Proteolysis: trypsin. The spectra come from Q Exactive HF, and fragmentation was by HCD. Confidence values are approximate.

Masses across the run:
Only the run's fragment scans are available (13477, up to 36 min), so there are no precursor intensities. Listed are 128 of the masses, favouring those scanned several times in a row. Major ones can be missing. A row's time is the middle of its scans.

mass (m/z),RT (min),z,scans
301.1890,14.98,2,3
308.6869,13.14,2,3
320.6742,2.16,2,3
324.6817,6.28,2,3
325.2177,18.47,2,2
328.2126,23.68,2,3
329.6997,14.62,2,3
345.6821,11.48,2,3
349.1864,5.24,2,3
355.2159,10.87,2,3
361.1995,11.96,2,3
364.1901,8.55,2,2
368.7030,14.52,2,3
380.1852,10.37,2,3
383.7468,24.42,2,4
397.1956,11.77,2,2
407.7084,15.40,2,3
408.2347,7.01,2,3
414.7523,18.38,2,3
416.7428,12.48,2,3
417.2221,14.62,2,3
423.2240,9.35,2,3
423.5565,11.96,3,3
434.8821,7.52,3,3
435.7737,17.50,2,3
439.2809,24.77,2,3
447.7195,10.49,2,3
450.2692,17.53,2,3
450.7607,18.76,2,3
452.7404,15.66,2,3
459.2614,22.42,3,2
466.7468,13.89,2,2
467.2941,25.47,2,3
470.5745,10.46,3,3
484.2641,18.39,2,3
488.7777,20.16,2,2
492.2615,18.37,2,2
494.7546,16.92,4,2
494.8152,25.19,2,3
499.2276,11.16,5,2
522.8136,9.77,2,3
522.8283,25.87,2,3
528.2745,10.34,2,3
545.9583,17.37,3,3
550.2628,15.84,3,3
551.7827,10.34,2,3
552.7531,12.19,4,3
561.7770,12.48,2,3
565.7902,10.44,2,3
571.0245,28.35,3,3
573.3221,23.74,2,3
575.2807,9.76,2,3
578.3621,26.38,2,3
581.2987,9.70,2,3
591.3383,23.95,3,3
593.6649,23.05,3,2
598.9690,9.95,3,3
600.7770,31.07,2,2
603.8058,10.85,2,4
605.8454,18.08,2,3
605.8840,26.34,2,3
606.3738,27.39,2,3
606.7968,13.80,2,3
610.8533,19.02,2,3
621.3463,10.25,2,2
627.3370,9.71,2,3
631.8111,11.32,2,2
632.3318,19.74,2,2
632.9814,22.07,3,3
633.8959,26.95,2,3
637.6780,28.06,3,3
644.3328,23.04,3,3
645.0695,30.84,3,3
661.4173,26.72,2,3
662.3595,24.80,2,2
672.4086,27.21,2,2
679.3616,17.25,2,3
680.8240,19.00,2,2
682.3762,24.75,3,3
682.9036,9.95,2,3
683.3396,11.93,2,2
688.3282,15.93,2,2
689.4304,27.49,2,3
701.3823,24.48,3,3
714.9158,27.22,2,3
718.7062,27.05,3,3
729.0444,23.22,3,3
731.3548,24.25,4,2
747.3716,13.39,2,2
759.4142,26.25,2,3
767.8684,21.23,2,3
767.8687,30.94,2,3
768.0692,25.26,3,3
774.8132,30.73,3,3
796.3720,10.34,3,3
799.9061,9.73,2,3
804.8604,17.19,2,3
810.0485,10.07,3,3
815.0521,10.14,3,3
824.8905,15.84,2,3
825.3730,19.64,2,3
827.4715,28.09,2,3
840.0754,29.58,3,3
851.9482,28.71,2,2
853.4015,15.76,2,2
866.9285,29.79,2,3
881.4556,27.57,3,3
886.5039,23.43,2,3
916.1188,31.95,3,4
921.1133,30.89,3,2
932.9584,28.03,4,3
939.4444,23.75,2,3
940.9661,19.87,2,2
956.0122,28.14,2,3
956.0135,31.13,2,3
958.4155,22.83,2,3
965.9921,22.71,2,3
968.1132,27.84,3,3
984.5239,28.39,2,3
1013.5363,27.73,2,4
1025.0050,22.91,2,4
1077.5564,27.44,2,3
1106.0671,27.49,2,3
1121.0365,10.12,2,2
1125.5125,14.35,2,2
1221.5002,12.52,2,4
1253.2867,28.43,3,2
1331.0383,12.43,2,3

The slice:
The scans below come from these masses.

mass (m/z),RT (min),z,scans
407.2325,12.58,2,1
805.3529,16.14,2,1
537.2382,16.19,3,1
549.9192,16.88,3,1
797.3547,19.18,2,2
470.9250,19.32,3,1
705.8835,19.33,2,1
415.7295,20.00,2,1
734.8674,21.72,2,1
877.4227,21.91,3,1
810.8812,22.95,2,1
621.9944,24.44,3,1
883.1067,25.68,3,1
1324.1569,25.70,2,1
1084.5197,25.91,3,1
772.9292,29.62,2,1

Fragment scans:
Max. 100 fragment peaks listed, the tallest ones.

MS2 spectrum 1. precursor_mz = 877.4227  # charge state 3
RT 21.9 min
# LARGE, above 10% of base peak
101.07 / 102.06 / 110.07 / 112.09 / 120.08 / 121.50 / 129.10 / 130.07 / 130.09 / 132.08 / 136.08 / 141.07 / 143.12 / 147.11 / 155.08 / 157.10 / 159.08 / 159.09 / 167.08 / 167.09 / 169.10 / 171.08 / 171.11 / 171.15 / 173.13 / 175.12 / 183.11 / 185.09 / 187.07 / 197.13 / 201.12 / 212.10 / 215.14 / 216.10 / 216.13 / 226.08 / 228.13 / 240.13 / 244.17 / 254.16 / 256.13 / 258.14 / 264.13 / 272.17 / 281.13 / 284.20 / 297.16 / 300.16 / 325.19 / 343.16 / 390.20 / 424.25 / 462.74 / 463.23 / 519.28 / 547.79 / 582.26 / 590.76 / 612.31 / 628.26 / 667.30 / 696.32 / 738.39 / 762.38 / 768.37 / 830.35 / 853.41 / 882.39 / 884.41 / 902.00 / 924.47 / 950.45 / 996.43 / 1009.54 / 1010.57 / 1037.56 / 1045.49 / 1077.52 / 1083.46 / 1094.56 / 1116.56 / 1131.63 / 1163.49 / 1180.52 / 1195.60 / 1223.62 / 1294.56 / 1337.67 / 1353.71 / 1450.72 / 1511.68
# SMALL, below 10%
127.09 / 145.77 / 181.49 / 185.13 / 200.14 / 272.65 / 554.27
Call: RPGQGLEWIGEINPSNGGTNYNEK
Confidence: confident
Annotated peaks: 101.07 is immonium Q, 102.06 is immonium E, 112.09 is immonium R-NH3, 127.09 is internal PG-CO, 129.10 is y1-H2O, 130.09 is y1-NH3, 136.08 is immonium Y, 141.07 is internal GT-H2O, 143.12 is internal GL-CO, 147.11 is y1, 155.08 is internal PG, 157.10 is internal PS-CO, 159.08 is internal GT, 159.09 is immonium W, 167.08 is internal PS-H2O, 171.11 is internal GL, 185.09 is internal PS, 187.07 is internal GE, 200.14 is internal IN-CO, 212.10 is internal NP, 216.10 is internal TN, 228.13 is internal IN, 254.16 is b2, 258.14 is y2-H2O, 325.19 is internal INP, 390.20 is y3, 462.74 is b8^2+, 519.28 is b9^2+, 547.79 is b10^2+, 590.76 is y11^2+, 612.31 is b11^2+, 667.30 is y5, 738.39 is b7, 882.39 is y8, 924.47 is b8, 996.43 is y9, 1037.56 is b9, 1083.46 is y10, 1094.56 is b10, 1163.49 is y11-NH3, 1180.52 is y11, 1223.62 is b11, 1294.56 is y12, 1450.72 is b13

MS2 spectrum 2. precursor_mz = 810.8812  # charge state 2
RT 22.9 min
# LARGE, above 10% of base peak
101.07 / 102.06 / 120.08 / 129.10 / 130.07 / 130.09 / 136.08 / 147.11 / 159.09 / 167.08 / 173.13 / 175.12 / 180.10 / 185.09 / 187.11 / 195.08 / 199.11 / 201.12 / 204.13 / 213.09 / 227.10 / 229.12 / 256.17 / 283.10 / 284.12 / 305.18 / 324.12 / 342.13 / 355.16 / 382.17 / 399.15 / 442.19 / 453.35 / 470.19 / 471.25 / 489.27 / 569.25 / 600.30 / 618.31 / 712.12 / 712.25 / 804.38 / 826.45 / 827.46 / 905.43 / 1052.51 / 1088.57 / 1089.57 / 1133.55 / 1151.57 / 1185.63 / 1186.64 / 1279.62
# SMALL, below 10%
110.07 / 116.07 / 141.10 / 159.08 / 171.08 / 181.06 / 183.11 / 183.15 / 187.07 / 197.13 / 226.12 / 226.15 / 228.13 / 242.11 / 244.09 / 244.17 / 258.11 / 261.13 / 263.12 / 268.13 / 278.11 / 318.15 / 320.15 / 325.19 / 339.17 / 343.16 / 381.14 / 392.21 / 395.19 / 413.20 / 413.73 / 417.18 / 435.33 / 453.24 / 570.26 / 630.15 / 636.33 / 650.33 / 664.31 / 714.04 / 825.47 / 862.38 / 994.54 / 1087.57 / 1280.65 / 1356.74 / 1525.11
Call: DPEGAVFTWEPSTGK
Confidence: confident
Annotated peaks: 102.06 is immonium E, 120.08 is immonium F, 129.10 is y1-H2O, 130.09 is y1-NH3, 147.11 is y1, 159.08 is internal TG, 159.09 is immonium W, 185.09 is a2, 187.07 is internal EG, 187.11 is y2-NH3, 195.08 is b2-H2O, 199.11 is internal PE-CO, 204.13 is y2, 213.09 is b2, 227.10 is internal PE, 228.13 is internal GAV, 258.11 is internal EGA, 284.12 is internal PEG, 305.18 is y3, 324.12 is b3-H2O, 342.13 is b3, 355.16 is internal PEGA, 381.14 is b4-H2O, 392.21 is y4, 399.15 is b4, 442.19 is a5, 470.19 is b5, 471.25 is y5-H2O, 489.27 is y5, 569.25 is b6, 600.30 is y6-H2O, 618.31 is y6, 804.38 is y7, 905.43 is y8, 1052.51 is y9, 1133.55 is y10-H2O, 1151.57 is y10, 1279.62 is y12

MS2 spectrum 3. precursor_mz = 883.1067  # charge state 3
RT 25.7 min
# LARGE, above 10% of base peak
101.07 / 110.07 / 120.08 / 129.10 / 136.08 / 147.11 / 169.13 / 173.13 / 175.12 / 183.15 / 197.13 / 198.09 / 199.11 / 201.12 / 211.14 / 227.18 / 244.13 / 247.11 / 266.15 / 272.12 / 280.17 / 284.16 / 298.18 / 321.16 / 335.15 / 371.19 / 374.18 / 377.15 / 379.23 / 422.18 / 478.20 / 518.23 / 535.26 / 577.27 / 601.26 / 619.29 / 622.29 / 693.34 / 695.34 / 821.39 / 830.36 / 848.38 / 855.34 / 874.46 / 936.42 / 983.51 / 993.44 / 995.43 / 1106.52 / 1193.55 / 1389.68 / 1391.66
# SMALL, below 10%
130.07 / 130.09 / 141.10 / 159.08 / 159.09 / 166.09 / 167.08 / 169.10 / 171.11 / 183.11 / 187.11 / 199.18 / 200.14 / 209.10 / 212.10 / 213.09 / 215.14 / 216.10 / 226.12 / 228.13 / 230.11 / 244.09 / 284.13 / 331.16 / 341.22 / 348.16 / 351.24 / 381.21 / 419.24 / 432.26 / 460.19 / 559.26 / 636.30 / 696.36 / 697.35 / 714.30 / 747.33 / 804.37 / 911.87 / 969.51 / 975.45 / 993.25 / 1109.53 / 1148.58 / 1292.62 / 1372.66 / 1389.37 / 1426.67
Call: [+43.0058]-DIVM[+15.9949]TQTPLSLPVSLGDQASISC[+57.0215]R
Confidence: probable
Annotated peaks: 101.07 is immonium Q, 159.08 is internal AS, 169.10 is internal VS-H2O, 169.13 is internal PV-CO, 171.11 is internal LG, 173.13 is internal LS-CO, 175.12 is y1, 183.11 is internal LS-H2O, 183.15 is internal PL-CO, 187.11 is internal VS, 197.13 is internal PV, 199.11 is internal TP, 201.12 is internal LS, 211.14 is internal PL, 212.10 is internal TQ-H2O, 216.10 is internal DQ-CO, 230.11 is internal TQ, 244.09 is internal DQ, 244.13 is a2, 247.11 is internal VM[+15.9949], 266.15 is internal PVS-H2O, 272.12 is b2, 280.17 is internal PLS-H2O, 284.16 is internal PVS, 298.18 is internal PLS, 331.16 is internal TQT, 335.15 is y2, 348.16 is internal VM[+15.9949]T, 371.19 is b3, 377.15 is internal M[+15.9949]TQ, 422.18 is y3, 478.20 is internal M[+15.9949]TQT, 518.23 is b4, 535.26 is y4, 601.26 is b5-H2O, 622.29 is y5, 693.34 is y6, 695.34 is y13^2+, 747.33 is b6, 804.37 is y7-NH3, 821.39 is y7, 830.36 is b7-H2O, 848.38 is b7, 936.42 is y8, 993.44 is y9, 1106.52 is y10, 1193.55 is y11, 1292.62 is y12, 1372.66 is y13-NH3, 1389.68 is y13

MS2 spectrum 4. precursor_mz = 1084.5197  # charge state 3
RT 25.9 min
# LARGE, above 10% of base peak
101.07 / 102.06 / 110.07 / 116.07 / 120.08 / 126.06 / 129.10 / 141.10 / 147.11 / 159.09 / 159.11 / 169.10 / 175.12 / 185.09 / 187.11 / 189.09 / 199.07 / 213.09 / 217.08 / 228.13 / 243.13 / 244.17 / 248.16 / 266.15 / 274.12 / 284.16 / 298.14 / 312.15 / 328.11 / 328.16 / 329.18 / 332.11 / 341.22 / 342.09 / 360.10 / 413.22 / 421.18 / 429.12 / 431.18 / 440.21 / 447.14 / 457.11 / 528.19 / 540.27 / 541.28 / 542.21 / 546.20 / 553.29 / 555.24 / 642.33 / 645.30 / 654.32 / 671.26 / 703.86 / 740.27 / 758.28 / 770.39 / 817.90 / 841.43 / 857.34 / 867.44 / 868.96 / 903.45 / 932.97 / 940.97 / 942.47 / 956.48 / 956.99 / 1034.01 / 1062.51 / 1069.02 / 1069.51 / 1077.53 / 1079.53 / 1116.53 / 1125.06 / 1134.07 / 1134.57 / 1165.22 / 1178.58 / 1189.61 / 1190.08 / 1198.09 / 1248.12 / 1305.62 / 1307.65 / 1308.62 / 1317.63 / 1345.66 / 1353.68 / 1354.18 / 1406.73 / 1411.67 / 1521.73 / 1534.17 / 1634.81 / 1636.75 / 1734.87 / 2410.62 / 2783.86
Call: VSEDDPDVQISWFVNNVEVHTAQTQTHR
Confidence: confident
Annotated peaks: 101.07 is immonium Q, 102.06 is immonium E, 110.07 is immonium H, 120.08 is immonium F, 159.09 is immonium W, 159.11 is a2, 169.10 is b2-H2O, 175.12 is y1, 185.09 is internal DP-CO, 187.11 is b2, 189.09 is internal SE-CO, 199.07 is internal SE-H2O, 213.09 is internal DP, 217.08 is internal SE, 228.13 is internal VQ, 274.12 is internal SW, 298.14 is b3-H2O, 328.11 is internal DDP, 329.18 is internal QIS, 332.11 is internal SED, 341.22 is internal VQI, 342.09 is internal EDD-H2O, 360.10 is internal EDD, 413.22 is y3, 421.18 is internal SWF, 431.18 is b4, 440.21 is internal PDVQ, 447.14 is internal SEDD, 528.19 is b5-H2O, 540.27 is y9^2+, 541.28 is y4, 546.20 is b5, 553.29 is internal PDVQI, 642.33 is y5, 654.32 is y11^2+, 703.86 is y12^2+, 740.27 is b7-H2O, 758.28 is b7, 770.39 is y6, 817.90 is y14^2+, 841.43 is y7, 857.34 is b8, 867.44 is y15^2+, 940.97 is y16^2+, 942.47 is y8, 1034.01 is y17^2+, 1062.51 is y9-NH3, 1069.02 is y18-NH3^2+, 1077.53 is y18^2+, 1079.53 is y9, 1125.06 is y19-H2O^2+, 1134.07 is y19^2+, 1134.57 is y19^2+ 13C, 1178.58 is y10, 1189.61 is y20-NH3^2+, 1198.09 is y20^2+, 1305.62 is b23^2+, 1307.65 is y11, 1353.68 is y23^2+, 1354.18 is y23^2+ 13C, 1406.73 is y12, 1411.67 is b25-NH3^2+, 1634.81 is y14

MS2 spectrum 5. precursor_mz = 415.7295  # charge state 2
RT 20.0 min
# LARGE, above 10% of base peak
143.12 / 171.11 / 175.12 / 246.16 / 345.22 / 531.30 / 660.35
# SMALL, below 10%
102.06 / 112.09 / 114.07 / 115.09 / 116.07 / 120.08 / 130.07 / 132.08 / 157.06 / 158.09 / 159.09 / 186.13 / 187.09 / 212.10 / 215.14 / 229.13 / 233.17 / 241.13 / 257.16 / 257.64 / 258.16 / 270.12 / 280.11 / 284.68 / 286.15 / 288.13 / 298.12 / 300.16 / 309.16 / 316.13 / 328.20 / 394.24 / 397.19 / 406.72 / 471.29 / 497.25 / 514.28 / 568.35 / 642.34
Call: GLEWVAR
Confidence: likely
Annotated peaks: 102.06 is immonium E, 112.09 is immonium R-NH3, 143.12 is a2, 158.09 is y1-NH3, 159.09 is immonium W, 171.11 is b2, 175.12 is y1, 229.13 is y2-NH3, 246.16 is y2, 257.64 is y4-NH3^2+, 258.16 is internal WV-CO, 286.15 is internal WV, 288.13 is internal EW-CO, 298.12 is internal EW-H2O, 300.16 is b3, 316.13 is internal EW, 328.20 is y3-NH3, 345.22 is y3, 406.72 is precursor-H2O^2+, 514.28 is y4-NH3, 531.30 is y4, 642.34 is y5-H2O, 660.35 is y5

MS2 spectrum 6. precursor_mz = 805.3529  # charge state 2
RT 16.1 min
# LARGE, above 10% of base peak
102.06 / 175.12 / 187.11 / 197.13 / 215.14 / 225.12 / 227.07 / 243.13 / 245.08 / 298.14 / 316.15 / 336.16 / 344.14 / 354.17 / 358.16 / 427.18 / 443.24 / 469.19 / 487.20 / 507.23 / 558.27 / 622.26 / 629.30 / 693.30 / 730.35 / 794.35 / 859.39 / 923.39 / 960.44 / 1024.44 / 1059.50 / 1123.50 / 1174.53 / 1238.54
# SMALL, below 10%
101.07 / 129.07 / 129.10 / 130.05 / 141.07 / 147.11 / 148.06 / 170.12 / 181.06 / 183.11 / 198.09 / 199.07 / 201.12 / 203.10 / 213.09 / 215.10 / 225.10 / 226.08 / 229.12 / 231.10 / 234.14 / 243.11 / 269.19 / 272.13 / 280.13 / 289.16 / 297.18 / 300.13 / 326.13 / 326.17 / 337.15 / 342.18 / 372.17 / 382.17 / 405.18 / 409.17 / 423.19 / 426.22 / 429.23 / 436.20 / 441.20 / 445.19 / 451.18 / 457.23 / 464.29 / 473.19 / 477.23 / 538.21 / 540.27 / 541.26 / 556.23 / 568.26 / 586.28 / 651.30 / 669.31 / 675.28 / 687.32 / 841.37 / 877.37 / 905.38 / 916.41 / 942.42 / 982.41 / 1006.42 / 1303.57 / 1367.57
Call: ELEDVTETADAM[+15.9949]NR
Confidence: confident
Annotated peaks: 102.06 is a1, 175.12 is y1, 183.11 is internal VT-H2O, 187.11 is internal DV-CO, 201.12 is internal VT, 203.10 is internal TE-CO, 213.09 is internal TE-H2O, 215.10 is internal DV, 215.14 is a2, 225.12 is b2-H2O, 227.07 is internal ED-H2O, 231.10 is internal TE, 243.13 is b2, 245.08 is internal ED, 272.13 is y2-NH3, 289.16 is y2, 298.14 is internal DVT-H2O, 316.15 is internal DVT, 326.13 is internal EDV-H2O, 344.14 is internal EDV, 354.17 is b3-H2O, 358.16 is internal LED, 436.20 is y3, 443.24 is y4-CH4SO, 445.19 is internal EDVT, 457.23 is internal LEDV, 469.19 is b4-H2O, 487.20 is b4, 507.23 is y4, 568.26 is b5-H2O, 586.28 is b5, 622.26 is y5, 629.30 is y6-CH4SO, 669.31 is b6-H2O, 687.32 is b6, 693.30 is y6, 730.35 is y7-CH4SO, 794.35 is y7, 859.39 is y8-CH4SO, 905.38 is y8-H2O, 923.39 is y8, 960.44 is y9-CH4SO, 1006.42 is y9-H2O, 1024.44 is y9, 1059.50 is y10-CH4SO, 1123.50 is y10, 1174.53 is y11-CH4SO, 1238.54 is y11, 1303.57 is y12-CH4SO, 1367.57 is y12

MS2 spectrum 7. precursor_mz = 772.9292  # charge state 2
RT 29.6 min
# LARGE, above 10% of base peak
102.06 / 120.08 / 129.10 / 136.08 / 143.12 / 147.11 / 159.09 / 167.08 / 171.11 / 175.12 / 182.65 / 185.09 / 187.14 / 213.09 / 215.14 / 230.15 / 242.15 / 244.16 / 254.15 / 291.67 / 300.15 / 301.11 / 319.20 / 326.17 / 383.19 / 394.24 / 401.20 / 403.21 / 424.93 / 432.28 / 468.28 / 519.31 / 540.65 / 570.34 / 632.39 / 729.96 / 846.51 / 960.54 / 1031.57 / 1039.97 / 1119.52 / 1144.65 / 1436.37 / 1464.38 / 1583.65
Call: GLETIANDVLSLATK
Confidence: confident
Annotated peaks: 102.06 is immonium E, 129.10 is y1-H2O, 143.12 is a2, 147.11 is y1, 171.11 is b2, 187.14 is internal TI-CO, 215.14 is internal TI, 230.15 is y2-H2O, 300.15 is b3, 301.11 is internal AND, 319.20 is y3, 383.19 is b4-H2O, 401.20 is b4, 432.28 is y4, 519.31 is y5, 632.39 is y6, 846.51 is y8, 960.54 is y9, 1031.57 is y10, 1144.65 is y11

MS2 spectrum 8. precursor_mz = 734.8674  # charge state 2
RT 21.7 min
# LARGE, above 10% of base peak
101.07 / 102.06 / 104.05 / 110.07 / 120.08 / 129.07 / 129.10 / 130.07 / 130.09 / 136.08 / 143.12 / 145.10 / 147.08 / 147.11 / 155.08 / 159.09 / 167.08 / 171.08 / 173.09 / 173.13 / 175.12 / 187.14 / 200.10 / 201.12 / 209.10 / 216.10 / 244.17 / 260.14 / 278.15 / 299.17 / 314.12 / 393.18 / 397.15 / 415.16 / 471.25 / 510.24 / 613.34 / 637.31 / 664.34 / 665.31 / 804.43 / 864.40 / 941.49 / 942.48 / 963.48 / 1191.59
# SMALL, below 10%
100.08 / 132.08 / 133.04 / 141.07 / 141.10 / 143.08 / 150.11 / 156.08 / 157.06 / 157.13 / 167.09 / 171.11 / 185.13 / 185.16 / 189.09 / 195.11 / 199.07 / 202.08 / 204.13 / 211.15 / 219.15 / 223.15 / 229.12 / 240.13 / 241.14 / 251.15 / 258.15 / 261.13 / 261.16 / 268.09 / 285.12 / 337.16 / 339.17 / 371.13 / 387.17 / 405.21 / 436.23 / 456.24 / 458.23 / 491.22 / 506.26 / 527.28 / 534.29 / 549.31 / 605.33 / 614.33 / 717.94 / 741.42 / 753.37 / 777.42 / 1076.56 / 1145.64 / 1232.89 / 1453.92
Call: [-17.0265]-QMATLHAQVIDMK
Confidence: confident
Annotated peaks: 101.07 is immonium Q, 104.05 is immonium M, 110.07 is immonium H, 129.10 is y1-H2O, 130.09 is y1-NH3, 145.10 is internal AT-CO, 147.11 is y1, 155.08 is internal AT-H2O, 173.09 is internal AT, 200.10 is internal AQ, 201.12 is internal ID-CO, 209.10 is internal HA, 223.15 is internal LH-CO, 229.12 is internal ID, 251.15 is internal LH, 260.14 is y2-H2O, 261.13 is y2-NH3, 278.15 is y2, 299.17 is internal AQV, 314.12 is b3, 337.16 is internal HAQ, 387.17 is a4, 393.18 is y3, 397.15 is b4-H2O, 415.16 is b4, 436.23 is internal HAQV, 471.25 is y8^2+, 506.26 is y4, 510.24 is b5-H2O, 605.33 is y5, 637.31 is a6, 665.31 is b6, 804.43 is y7, 864.40 is b8, 941.49 is y8, 963.48 is b9, 1076.56 is b10, 1191.59 is b11

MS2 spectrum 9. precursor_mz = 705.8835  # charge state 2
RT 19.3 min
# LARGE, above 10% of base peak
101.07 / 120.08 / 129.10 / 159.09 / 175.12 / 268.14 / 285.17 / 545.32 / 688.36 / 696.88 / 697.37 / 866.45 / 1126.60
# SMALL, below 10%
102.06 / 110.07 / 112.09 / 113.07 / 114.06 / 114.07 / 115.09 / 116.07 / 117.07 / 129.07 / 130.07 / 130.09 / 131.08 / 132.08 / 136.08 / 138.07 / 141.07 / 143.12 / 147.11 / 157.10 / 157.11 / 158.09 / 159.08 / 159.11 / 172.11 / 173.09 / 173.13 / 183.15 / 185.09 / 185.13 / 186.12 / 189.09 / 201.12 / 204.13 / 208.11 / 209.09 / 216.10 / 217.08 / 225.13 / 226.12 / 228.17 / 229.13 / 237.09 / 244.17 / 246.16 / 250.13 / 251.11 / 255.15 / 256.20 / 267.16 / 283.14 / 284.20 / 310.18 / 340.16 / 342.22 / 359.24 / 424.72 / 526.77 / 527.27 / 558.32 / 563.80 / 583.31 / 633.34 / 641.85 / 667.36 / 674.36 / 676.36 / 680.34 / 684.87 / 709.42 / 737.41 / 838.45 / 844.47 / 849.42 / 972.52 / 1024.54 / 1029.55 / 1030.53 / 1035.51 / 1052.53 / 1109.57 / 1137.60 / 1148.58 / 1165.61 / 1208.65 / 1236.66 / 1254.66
Call: QRPGQGLEWIAR
Confidence: confident
Annotated peaks: 101.07 is a1, 102.06 is immonium E, 112.09 is immonium R-NH3, 157.11 is y1-H2O, 158.09 is y1-NH3, 159.09 is immonium W, 175.12 is y1, 185.13 is internal IA, 229.13 is y2-NH3, 246.16 is y2, 267.16 is b2-H2O, 268.14 is b2-NH3, 283.14 is internal PGQ, 285.17 is b2, 340.16 is internal PGQG, 342.22 is y3-NH3, 359.24 is y3, 424.72 is b8-H2O^2+, 526.77 is b9^2+, 545.32 is y4, 563.80 is y10^2+, 583.31 is b10^2+, 633.34 is y11-NH3^2+, 641.85 is y11^2+, 674.36 is y5, 696.88 is precursor-H2O^2+, 697.37 is precursor-NH3^2+, 709.42 is a7, 737.41 is b7, 844.47 is y7, 849.42 is b8-NH3, 866.45 is b8, 972.52 is y8, 1024.54 is a9, 1029.55 is y9, 1035.51 is b9-NH3, 1052.53 is b9, 1109.57 is y10-NH3, 1126.60 is y10, 1148.58 is b10-NH3, 1165.61 is b10, 1208.65 is a11, 1236.66 is b11

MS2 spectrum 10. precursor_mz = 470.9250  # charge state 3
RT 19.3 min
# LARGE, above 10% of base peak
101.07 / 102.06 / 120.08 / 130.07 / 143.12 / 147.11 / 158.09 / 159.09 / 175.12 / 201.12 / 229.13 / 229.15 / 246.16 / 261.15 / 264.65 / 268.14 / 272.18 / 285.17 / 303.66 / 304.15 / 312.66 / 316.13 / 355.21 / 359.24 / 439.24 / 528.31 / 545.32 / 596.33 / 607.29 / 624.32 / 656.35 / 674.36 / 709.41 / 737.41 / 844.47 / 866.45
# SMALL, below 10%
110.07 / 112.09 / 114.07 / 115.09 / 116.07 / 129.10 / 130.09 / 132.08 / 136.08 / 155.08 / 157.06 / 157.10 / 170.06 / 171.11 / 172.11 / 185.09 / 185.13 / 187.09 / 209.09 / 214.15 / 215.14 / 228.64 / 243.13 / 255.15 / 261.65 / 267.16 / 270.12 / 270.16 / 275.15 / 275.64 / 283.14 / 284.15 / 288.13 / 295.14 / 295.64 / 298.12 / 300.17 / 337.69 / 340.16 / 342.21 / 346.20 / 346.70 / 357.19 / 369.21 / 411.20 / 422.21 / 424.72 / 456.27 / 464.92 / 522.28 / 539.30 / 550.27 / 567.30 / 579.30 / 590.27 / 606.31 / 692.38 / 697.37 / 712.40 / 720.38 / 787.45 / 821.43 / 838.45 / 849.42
Same neutral mass as scan 9, in a different charge state and at about the same time. Recurring here: that scan's b7, b8, y1, y2, y3, y4, y5 and y7.
Call: QRPGQGLEWIAR
Confidence: confident
Annotated peaks: 101.07 is a1, 102.06 is immonium E, 112.09 is immonium R-NH3, 143.12 is internal GL-CO, 155.08 is internal PG, 158.09 is y1-NH3, 159.09 is immonium W, 171.11 is internal GL, 175.12 is y1, 185.13 is internal IA, 215.14 is internal LE-CO, 229.13 is y2-NH3, 243.13 is internal LE, 246.16 is y2, 264.65 is y4-NH3^2+, 267.16 is b2-H2O, 268.14 is b2-NH3, 272.18 is internal WI-CO, 275.15 is b5-H2O^2+, 275.64 is b5-NH3^2+, 283.14 is internal PGQ, 284.15 is b5^2+, 285.17 is b2, 288.13 is internal EW-CO, 298.12 is internal EW-H2O, 300.17 is internal WI, 303.66 is b6-H2O^2+, 304.15 is b6-NH3^2+, 312.66 is b6^2+, 316.13 is internal EW, 340.16 is internal PGQG, 342.21 is y3-NH3, 359.24 is y3, 369.21 is b7^2+, 422.21 is b4-NH3, 424.72 is b8-H2O^2+, 439.24 is b4, 464.92 is precursor-H2O^3+, 539.30 is a5, 545.32 is y4, 550.27 is b5-NH3, 567.30 is b5, 596.33 is a6, 606.31 is b6-H2O, 607.29 is b6-NH3, 624.32 is b6, 656.35 is y5-H2O, 674.36 is y5, 709.41 is a7, 720.38 is b7-NH3, 737.41 is b7, 787.45 is y6, 838.45 is a8, 844.47 is y7, 849.42 is b8-NH3, 866.45 is b8

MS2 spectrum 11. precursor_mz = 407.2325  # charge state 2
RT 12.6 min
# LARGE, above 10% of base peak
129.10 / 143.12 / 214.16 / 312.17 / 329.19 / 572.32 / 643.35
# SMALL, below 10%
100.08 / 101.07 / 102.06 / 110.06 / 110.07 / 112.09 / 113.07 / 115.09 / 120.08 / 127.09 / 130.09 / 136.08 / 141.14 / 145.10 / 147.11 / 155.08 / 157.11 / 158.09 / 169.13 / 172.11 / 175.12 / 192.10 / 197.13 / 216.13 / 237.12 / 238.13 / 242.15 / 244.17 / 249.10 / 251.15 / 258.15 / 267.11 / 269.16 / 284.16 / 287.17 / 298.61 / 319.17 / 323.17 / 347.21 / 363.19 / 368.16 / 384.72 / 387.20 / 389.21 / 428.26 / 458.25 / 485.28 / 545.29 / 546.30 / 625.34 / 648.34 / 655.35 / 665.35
Call: [+57.0215]-LASGVPGR
Confidence: probable
Annotated peaks: 112.09 is immonium R-NH3, 127.09 is internal PG-CO, 143.12 is a1, 155.08 is internal PG, 157.11 is y1-H2O, 158.09 is y1-NH3, 169.13 is internal VP-CO, 175.12 is y1, 197.13 is internal VP, 214.16 is a2, 242.15 is b2, 312.17 is y3-NH3, 329.19 is y3, 428.26 is y4, 485.28 is y5, 572.32 is y6, 625.34 is y7-H2O, 643.35 is y7

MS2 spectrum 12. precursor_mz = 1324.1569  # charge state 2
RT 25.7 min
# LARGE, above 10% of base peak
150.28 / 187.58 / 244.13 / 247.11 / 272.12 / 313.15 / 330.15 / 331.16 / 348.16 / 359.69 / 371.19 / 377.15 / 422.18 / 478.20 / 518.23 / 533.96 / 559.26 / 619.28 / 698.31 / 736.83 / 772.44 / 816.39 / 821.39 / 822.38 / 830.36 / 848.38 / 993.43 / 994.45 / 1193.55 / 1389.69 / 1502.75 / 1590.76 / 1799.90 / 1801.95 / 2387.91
Call: [+43.0058]-DIVM[+15.9949]TQTPLSLPVSLGDQASISC[+57.0215]R
Confidence: possible
Annotated peaks: 244.13 is a2, 247.11 is internal VM[+15.9949], 272.12 is b2, 331.16 is internal TQT, 371.19 is b3, 377.15 is internal M[+15.9949]TQ, 422.18 is y3, 478.20 is internal M[+15.9949]TQT, 518.23 is b4, 619.28 is b5, 821.39 is y7, 830.36 is b7-H2O, 848.38 is b7, 993.43 is y9, 1193.55 is y11, 1389.69 is y13, 1502.75 is y14, 1799.90 is y17

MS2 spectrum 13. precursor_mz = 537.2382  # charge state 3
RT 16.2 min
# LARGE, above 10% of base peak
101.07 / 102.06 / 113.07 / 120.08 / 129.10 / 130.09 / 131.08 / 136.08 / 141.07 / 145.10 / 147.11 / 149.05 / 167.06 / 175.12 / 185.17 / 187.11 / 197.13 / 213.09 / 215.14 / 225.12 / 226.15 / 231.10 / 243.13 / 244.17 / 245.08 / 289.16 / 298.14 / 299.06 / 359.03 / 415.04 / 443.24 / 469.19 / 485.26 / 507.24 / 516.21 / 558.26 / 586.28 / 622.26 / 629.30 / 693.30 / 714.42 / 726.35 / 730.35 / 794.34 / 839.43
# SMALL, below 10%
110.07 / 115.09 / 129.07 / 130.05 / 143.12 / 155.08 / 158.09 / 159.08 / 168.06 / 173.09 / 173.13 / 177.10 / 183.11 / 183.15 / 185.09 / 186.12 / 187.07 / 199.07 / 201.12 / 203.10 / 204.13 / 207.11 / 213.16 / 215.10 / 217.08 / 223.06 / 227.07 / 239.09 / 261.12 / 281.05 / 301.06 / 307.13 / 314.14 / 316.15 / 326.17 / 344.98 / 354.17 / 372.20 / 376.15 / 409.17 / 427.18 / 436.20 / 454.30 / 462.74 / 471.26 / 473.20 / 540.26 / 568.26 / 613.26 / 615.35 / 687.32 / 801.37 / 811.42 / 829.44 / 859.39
The same neutral mass as scan 6, in a different charge state and at about the same time. The peaks in common include scan 6's b6, y1, y2, y3, y4, y5, y6 and y7.
Call: ELEDVTETADAM[+15.9949]NR
Confidence: confident
Annotated peaks: 102.06 is a1, 158.09 is y1-NH3, 175.12 is y1, 215.14 is a2, 225.12 is b2-H2O, 243.13 is b2, 289.16 is y2, 298.14 is internal DVT-H2O, 316.15 is internal DVT, 354.17 is b3-H2O, 436.20 is y3, 443.24 is y4-CH4SO, 469.19 is b4-H2O, 507.24 is y4, 568.26 is b5-H2O, 622.26 is y5, 629.30 is y6-CH4SO, 687.32 is b6, 693.30 is y6, 730.35 is y7-CH4SO, 794.34 is y7, 859.39 is y8-CH4SO

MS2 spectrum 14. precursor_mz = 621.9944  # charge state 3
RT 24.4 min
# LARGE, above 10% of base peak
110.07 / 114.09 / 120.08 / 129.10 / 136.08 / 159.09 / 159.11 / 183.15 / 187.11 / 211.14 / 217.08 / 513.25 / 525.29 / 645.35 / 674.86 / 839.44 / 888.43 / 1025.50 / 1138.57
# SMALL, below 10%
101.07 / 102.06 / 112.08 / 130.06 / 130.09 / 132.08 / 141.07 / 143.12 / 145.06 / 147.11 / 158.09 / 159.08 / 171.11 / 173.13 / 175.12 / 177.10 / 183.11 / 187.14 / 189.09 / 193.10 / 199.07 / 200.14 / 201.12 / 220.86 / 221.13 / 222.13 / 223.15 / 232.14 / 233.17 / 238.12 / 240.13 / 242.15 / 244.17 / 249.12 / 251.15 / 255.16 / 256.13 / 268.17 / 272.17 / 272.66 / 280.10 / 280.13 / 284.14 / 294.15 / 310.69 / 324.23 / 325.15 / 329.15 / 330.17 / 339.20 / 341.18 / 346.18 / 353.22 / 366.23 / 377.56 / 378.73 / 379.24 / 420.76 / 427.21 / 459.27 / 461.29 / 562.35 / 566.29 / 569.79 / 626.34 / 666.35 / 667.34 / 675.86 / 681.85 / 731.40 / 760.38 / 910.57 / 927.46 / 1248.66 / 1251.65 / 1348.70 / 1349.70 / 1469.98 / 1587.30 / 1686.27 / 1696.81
Call: SVSELPILHQDWLNGR
Confidence: confident
Annotated peaks: 101.07 is immonium Q, 102.06 is immonium E, 110.07 is immonium H, 158.09 is y1-NH3, 159.09 is immonium W, 159.11 is a2, 175.12 is y1, 183.15 is internal LP-CO, 187.11 is b2, 189.09 is internal SE-CO, 199.07 is internal SE-H2O, 211.14 is internal LP, 217.08 is internal SE, 223.15 is internal LH-CO, 232.14 is y2, 251.15 is internal LH, 256.13 is b3-H2O, 324.23 is internal LPI, 329.15 is y3-NH3, 330.17 is internal SEL, 346.18 is y3, 459.27 is y4, 461.29 is internal PILH, 513.25 is y8^2+, 569.79 is y9^2+, 626.34 is y10^2+, 645.35 is y5, 666.35 is y11-NH3^2+, 674.86 is y11^2+, 731.40 is y12^2+, 760.38 is y6, 839.44 is y14^2+, 888.43 is y7, 1025.50 is y8, 1138.57 is y9, 1251.65 is y10, 1348.70 is y11, 1349.70 is y11 13C

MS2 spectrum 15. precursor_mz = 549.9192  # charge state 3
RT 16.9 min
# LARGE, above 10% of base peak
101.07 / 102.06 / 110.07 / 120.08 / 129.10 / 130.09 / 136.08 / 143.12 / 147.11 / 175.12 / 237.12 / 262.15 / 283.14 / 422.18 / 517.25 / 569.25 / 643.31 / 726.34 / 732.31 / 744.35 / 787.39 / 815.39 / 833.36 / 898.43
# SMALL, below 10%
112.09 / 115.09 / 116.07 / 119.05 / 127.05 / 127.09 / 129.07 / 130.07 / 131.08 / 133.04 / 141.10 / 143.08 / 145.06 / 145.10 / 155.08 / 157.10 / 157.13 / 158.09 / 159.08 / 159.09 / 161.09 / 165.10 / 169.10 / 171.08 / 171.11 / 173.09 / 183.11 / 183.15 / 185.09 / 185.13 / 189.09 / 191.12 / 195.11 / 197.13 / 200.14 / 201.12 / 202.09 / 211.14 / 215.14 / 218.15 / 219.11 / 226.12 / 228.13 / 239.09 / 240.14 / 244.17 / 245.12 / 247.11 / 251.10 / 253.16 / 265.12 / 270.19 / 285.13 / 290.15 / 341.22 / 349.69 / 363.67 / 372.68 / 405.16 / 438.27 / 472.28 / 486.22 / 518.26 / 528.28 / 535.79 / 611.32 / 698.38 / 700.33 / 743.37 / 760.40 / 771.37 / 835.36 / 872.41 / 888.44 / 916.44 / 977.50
Call: LREEDTATYFC[+57.0215]SR
Confidence: confident
Annotated peaks: 102.06 is immonium E, 112.09 is immonium R-NH3, 120.08 is immonium F, 127.09 is b2-NH3^2+, 133.04 is immonium C(cam), 136.08 is immonium Y, 145.10 is internal TA-CO, 155.08 is internal TA-H2O, 158.09 is y1-NH3, 173.09 is internal TA, 175.12 is y1, 191.12 is b3-H2O^2+, 237.12 is internal TY-CO, 245.12 is y2-NH3, 247.11 is internal TY-H2O, 253.16 is b2-NH3, 262.15 is y2, 265.12 is internal TY, 270.19 is b2, 285.13 is y4^2+, 363.67 is b6-H2O^2+, 372.68 is b6^2+, 405.16 is y3-NH3, 422.18 is y3, 528.28 is b4, 569.25 is y4, 643.31 is b5, 726.34 is b6-H2O, 732.31 is y5, 744.35 is b6, 787.39 is a7, 815.39 is b7, 833.36 is y6, 898.43 is b8-H2O, 916.44 is b8

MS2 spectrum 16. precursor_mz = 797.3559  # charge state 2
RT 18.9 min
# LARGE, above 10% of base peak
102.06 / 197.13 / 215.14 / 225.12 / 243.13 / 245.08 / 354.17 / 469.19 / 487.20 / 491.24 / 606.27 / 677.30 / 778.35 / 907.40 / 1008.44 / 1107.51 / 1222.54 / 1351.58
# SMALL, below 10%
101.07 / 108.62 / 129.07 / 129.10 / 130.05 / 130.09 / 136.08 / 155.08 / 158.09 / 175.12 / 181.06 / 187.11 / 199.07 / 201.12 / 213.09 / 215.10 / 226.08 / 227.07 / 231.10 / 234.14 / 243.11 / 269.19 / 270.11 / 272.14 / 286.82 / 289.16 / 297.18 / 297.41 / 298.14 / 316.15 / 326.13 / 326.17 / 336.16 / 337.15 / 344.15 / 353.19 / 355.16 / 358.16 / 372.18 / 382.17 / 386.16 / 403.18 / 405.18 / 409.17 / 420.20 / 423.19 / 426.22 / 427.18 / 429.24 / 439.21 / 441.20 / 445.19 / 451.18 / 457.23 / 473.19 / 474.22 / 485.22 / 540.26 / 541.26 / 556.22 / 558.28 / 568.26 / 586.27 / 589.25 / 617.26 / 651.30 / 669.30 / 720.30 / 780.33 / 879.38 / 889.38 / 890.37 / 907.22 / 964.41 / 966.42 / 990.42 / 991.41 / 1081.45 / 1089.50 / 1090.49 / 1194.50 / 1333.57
Relative to scan 6, this peptide measures about 15.99 Da lighter. Recurring here: scan 6's b2, b4, b5, y1 and y2. Moved by the same mass: scan 6's y3 to 420.20, y4 to 491.24, y5 to 606.27, y6 to 677.30, y7 to 778.35.
Call: ELEDVTETADAMNR
Confidence: confident
Annotated peaks: 102.06 is a1, 158.09 is y1-NH3, 175.12 is y1, 187.11 is internal DV-CO, 201.12 is internal VT, 213.09 is internal TE-H2O, 215.10 is internal DV, 215.14 is a2, 225.12 is b2-H2O, 227.07 is internal ED-H2O, 231.10 is internal TE, 243.13 is b2, 245.08 is internal ED, 272.14 is y2-NH3, 289.16 is y2, 298.14 is internal DVT-H2O, 316.15 is internal DVT, 326.13 is internal EDV-H2O, 344.15 is internal EDV, 354.17 is b3-H2O, 358.16 is internal LED, 372.18 is b3, 403.18 is y3-NH3, 420.20 is y3, 445.19 is y8-H2O^2+, 457.23 is internal LEDV, 469.19 is b4-H2O, 474.22 is y4-NH3, 487.20 is b4, 491.24 is y4, 558.28 is a5, 568.26 is b5-H2O, 586.27 is b5, 589.25 is y5-NH3, 606.27 is y5, 669.30 is b6-H2O, 677.30 is y6, 778.35 is y7, 889.38 is y8-H2O, 890.37 is y8-NH3, 907.40 is y8, 990.42 is y9-H2O, 991.41 is y9-NH3, 1008.44 is y9, 1089.50 is y10-H2O, 1090.49 is y10-NH3, 1107.51 is y10, 1222.54 is y11, 1333.57 is y12-H2O, 1351.58 is y12

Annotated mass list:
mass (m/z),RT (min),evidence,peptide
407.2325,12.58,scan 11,[+57.0215]-LASGVPGR
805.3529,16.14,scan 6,ELEDVTETADAM[+15.9949]NR
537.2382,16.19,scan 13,ELEDVTETADAM[+15.9949]NR
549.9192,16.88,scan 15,LREEDTATYFC[+57.0215]SR
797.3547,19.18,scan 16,ELEDVTETADAMNR
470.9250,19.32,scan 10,QRPGQGLEWIAR
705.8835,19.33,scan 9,QRPGQGLEWIAR
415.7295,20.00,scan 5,GLEWVAR (uncertain)
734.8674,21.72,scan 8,[-17.0265]-QMATLHAQVIDMK
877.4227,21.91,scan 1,RPGQGLEWIGEINPSNGGTNYNEK
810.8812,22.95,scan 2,DPEGAVFTWEPSTGK
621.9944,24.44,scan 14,SVSELPILHQDWLNGR
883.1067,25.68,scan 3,[+43.0058]-DIVM[+15.9949]TQTPLSLPVSLGDQASISC[+57.0215]R
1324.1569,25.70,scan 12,[+43.0058]-DIVM[+15.9949]TQTPLSLPVSLGDQASISC[+57.0215]R (only a guess)
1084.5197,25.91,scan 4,VSEDDPDVQISWFVNNVEVHTAQTQTHR
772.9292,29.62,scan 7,GLETIANDVLSLATK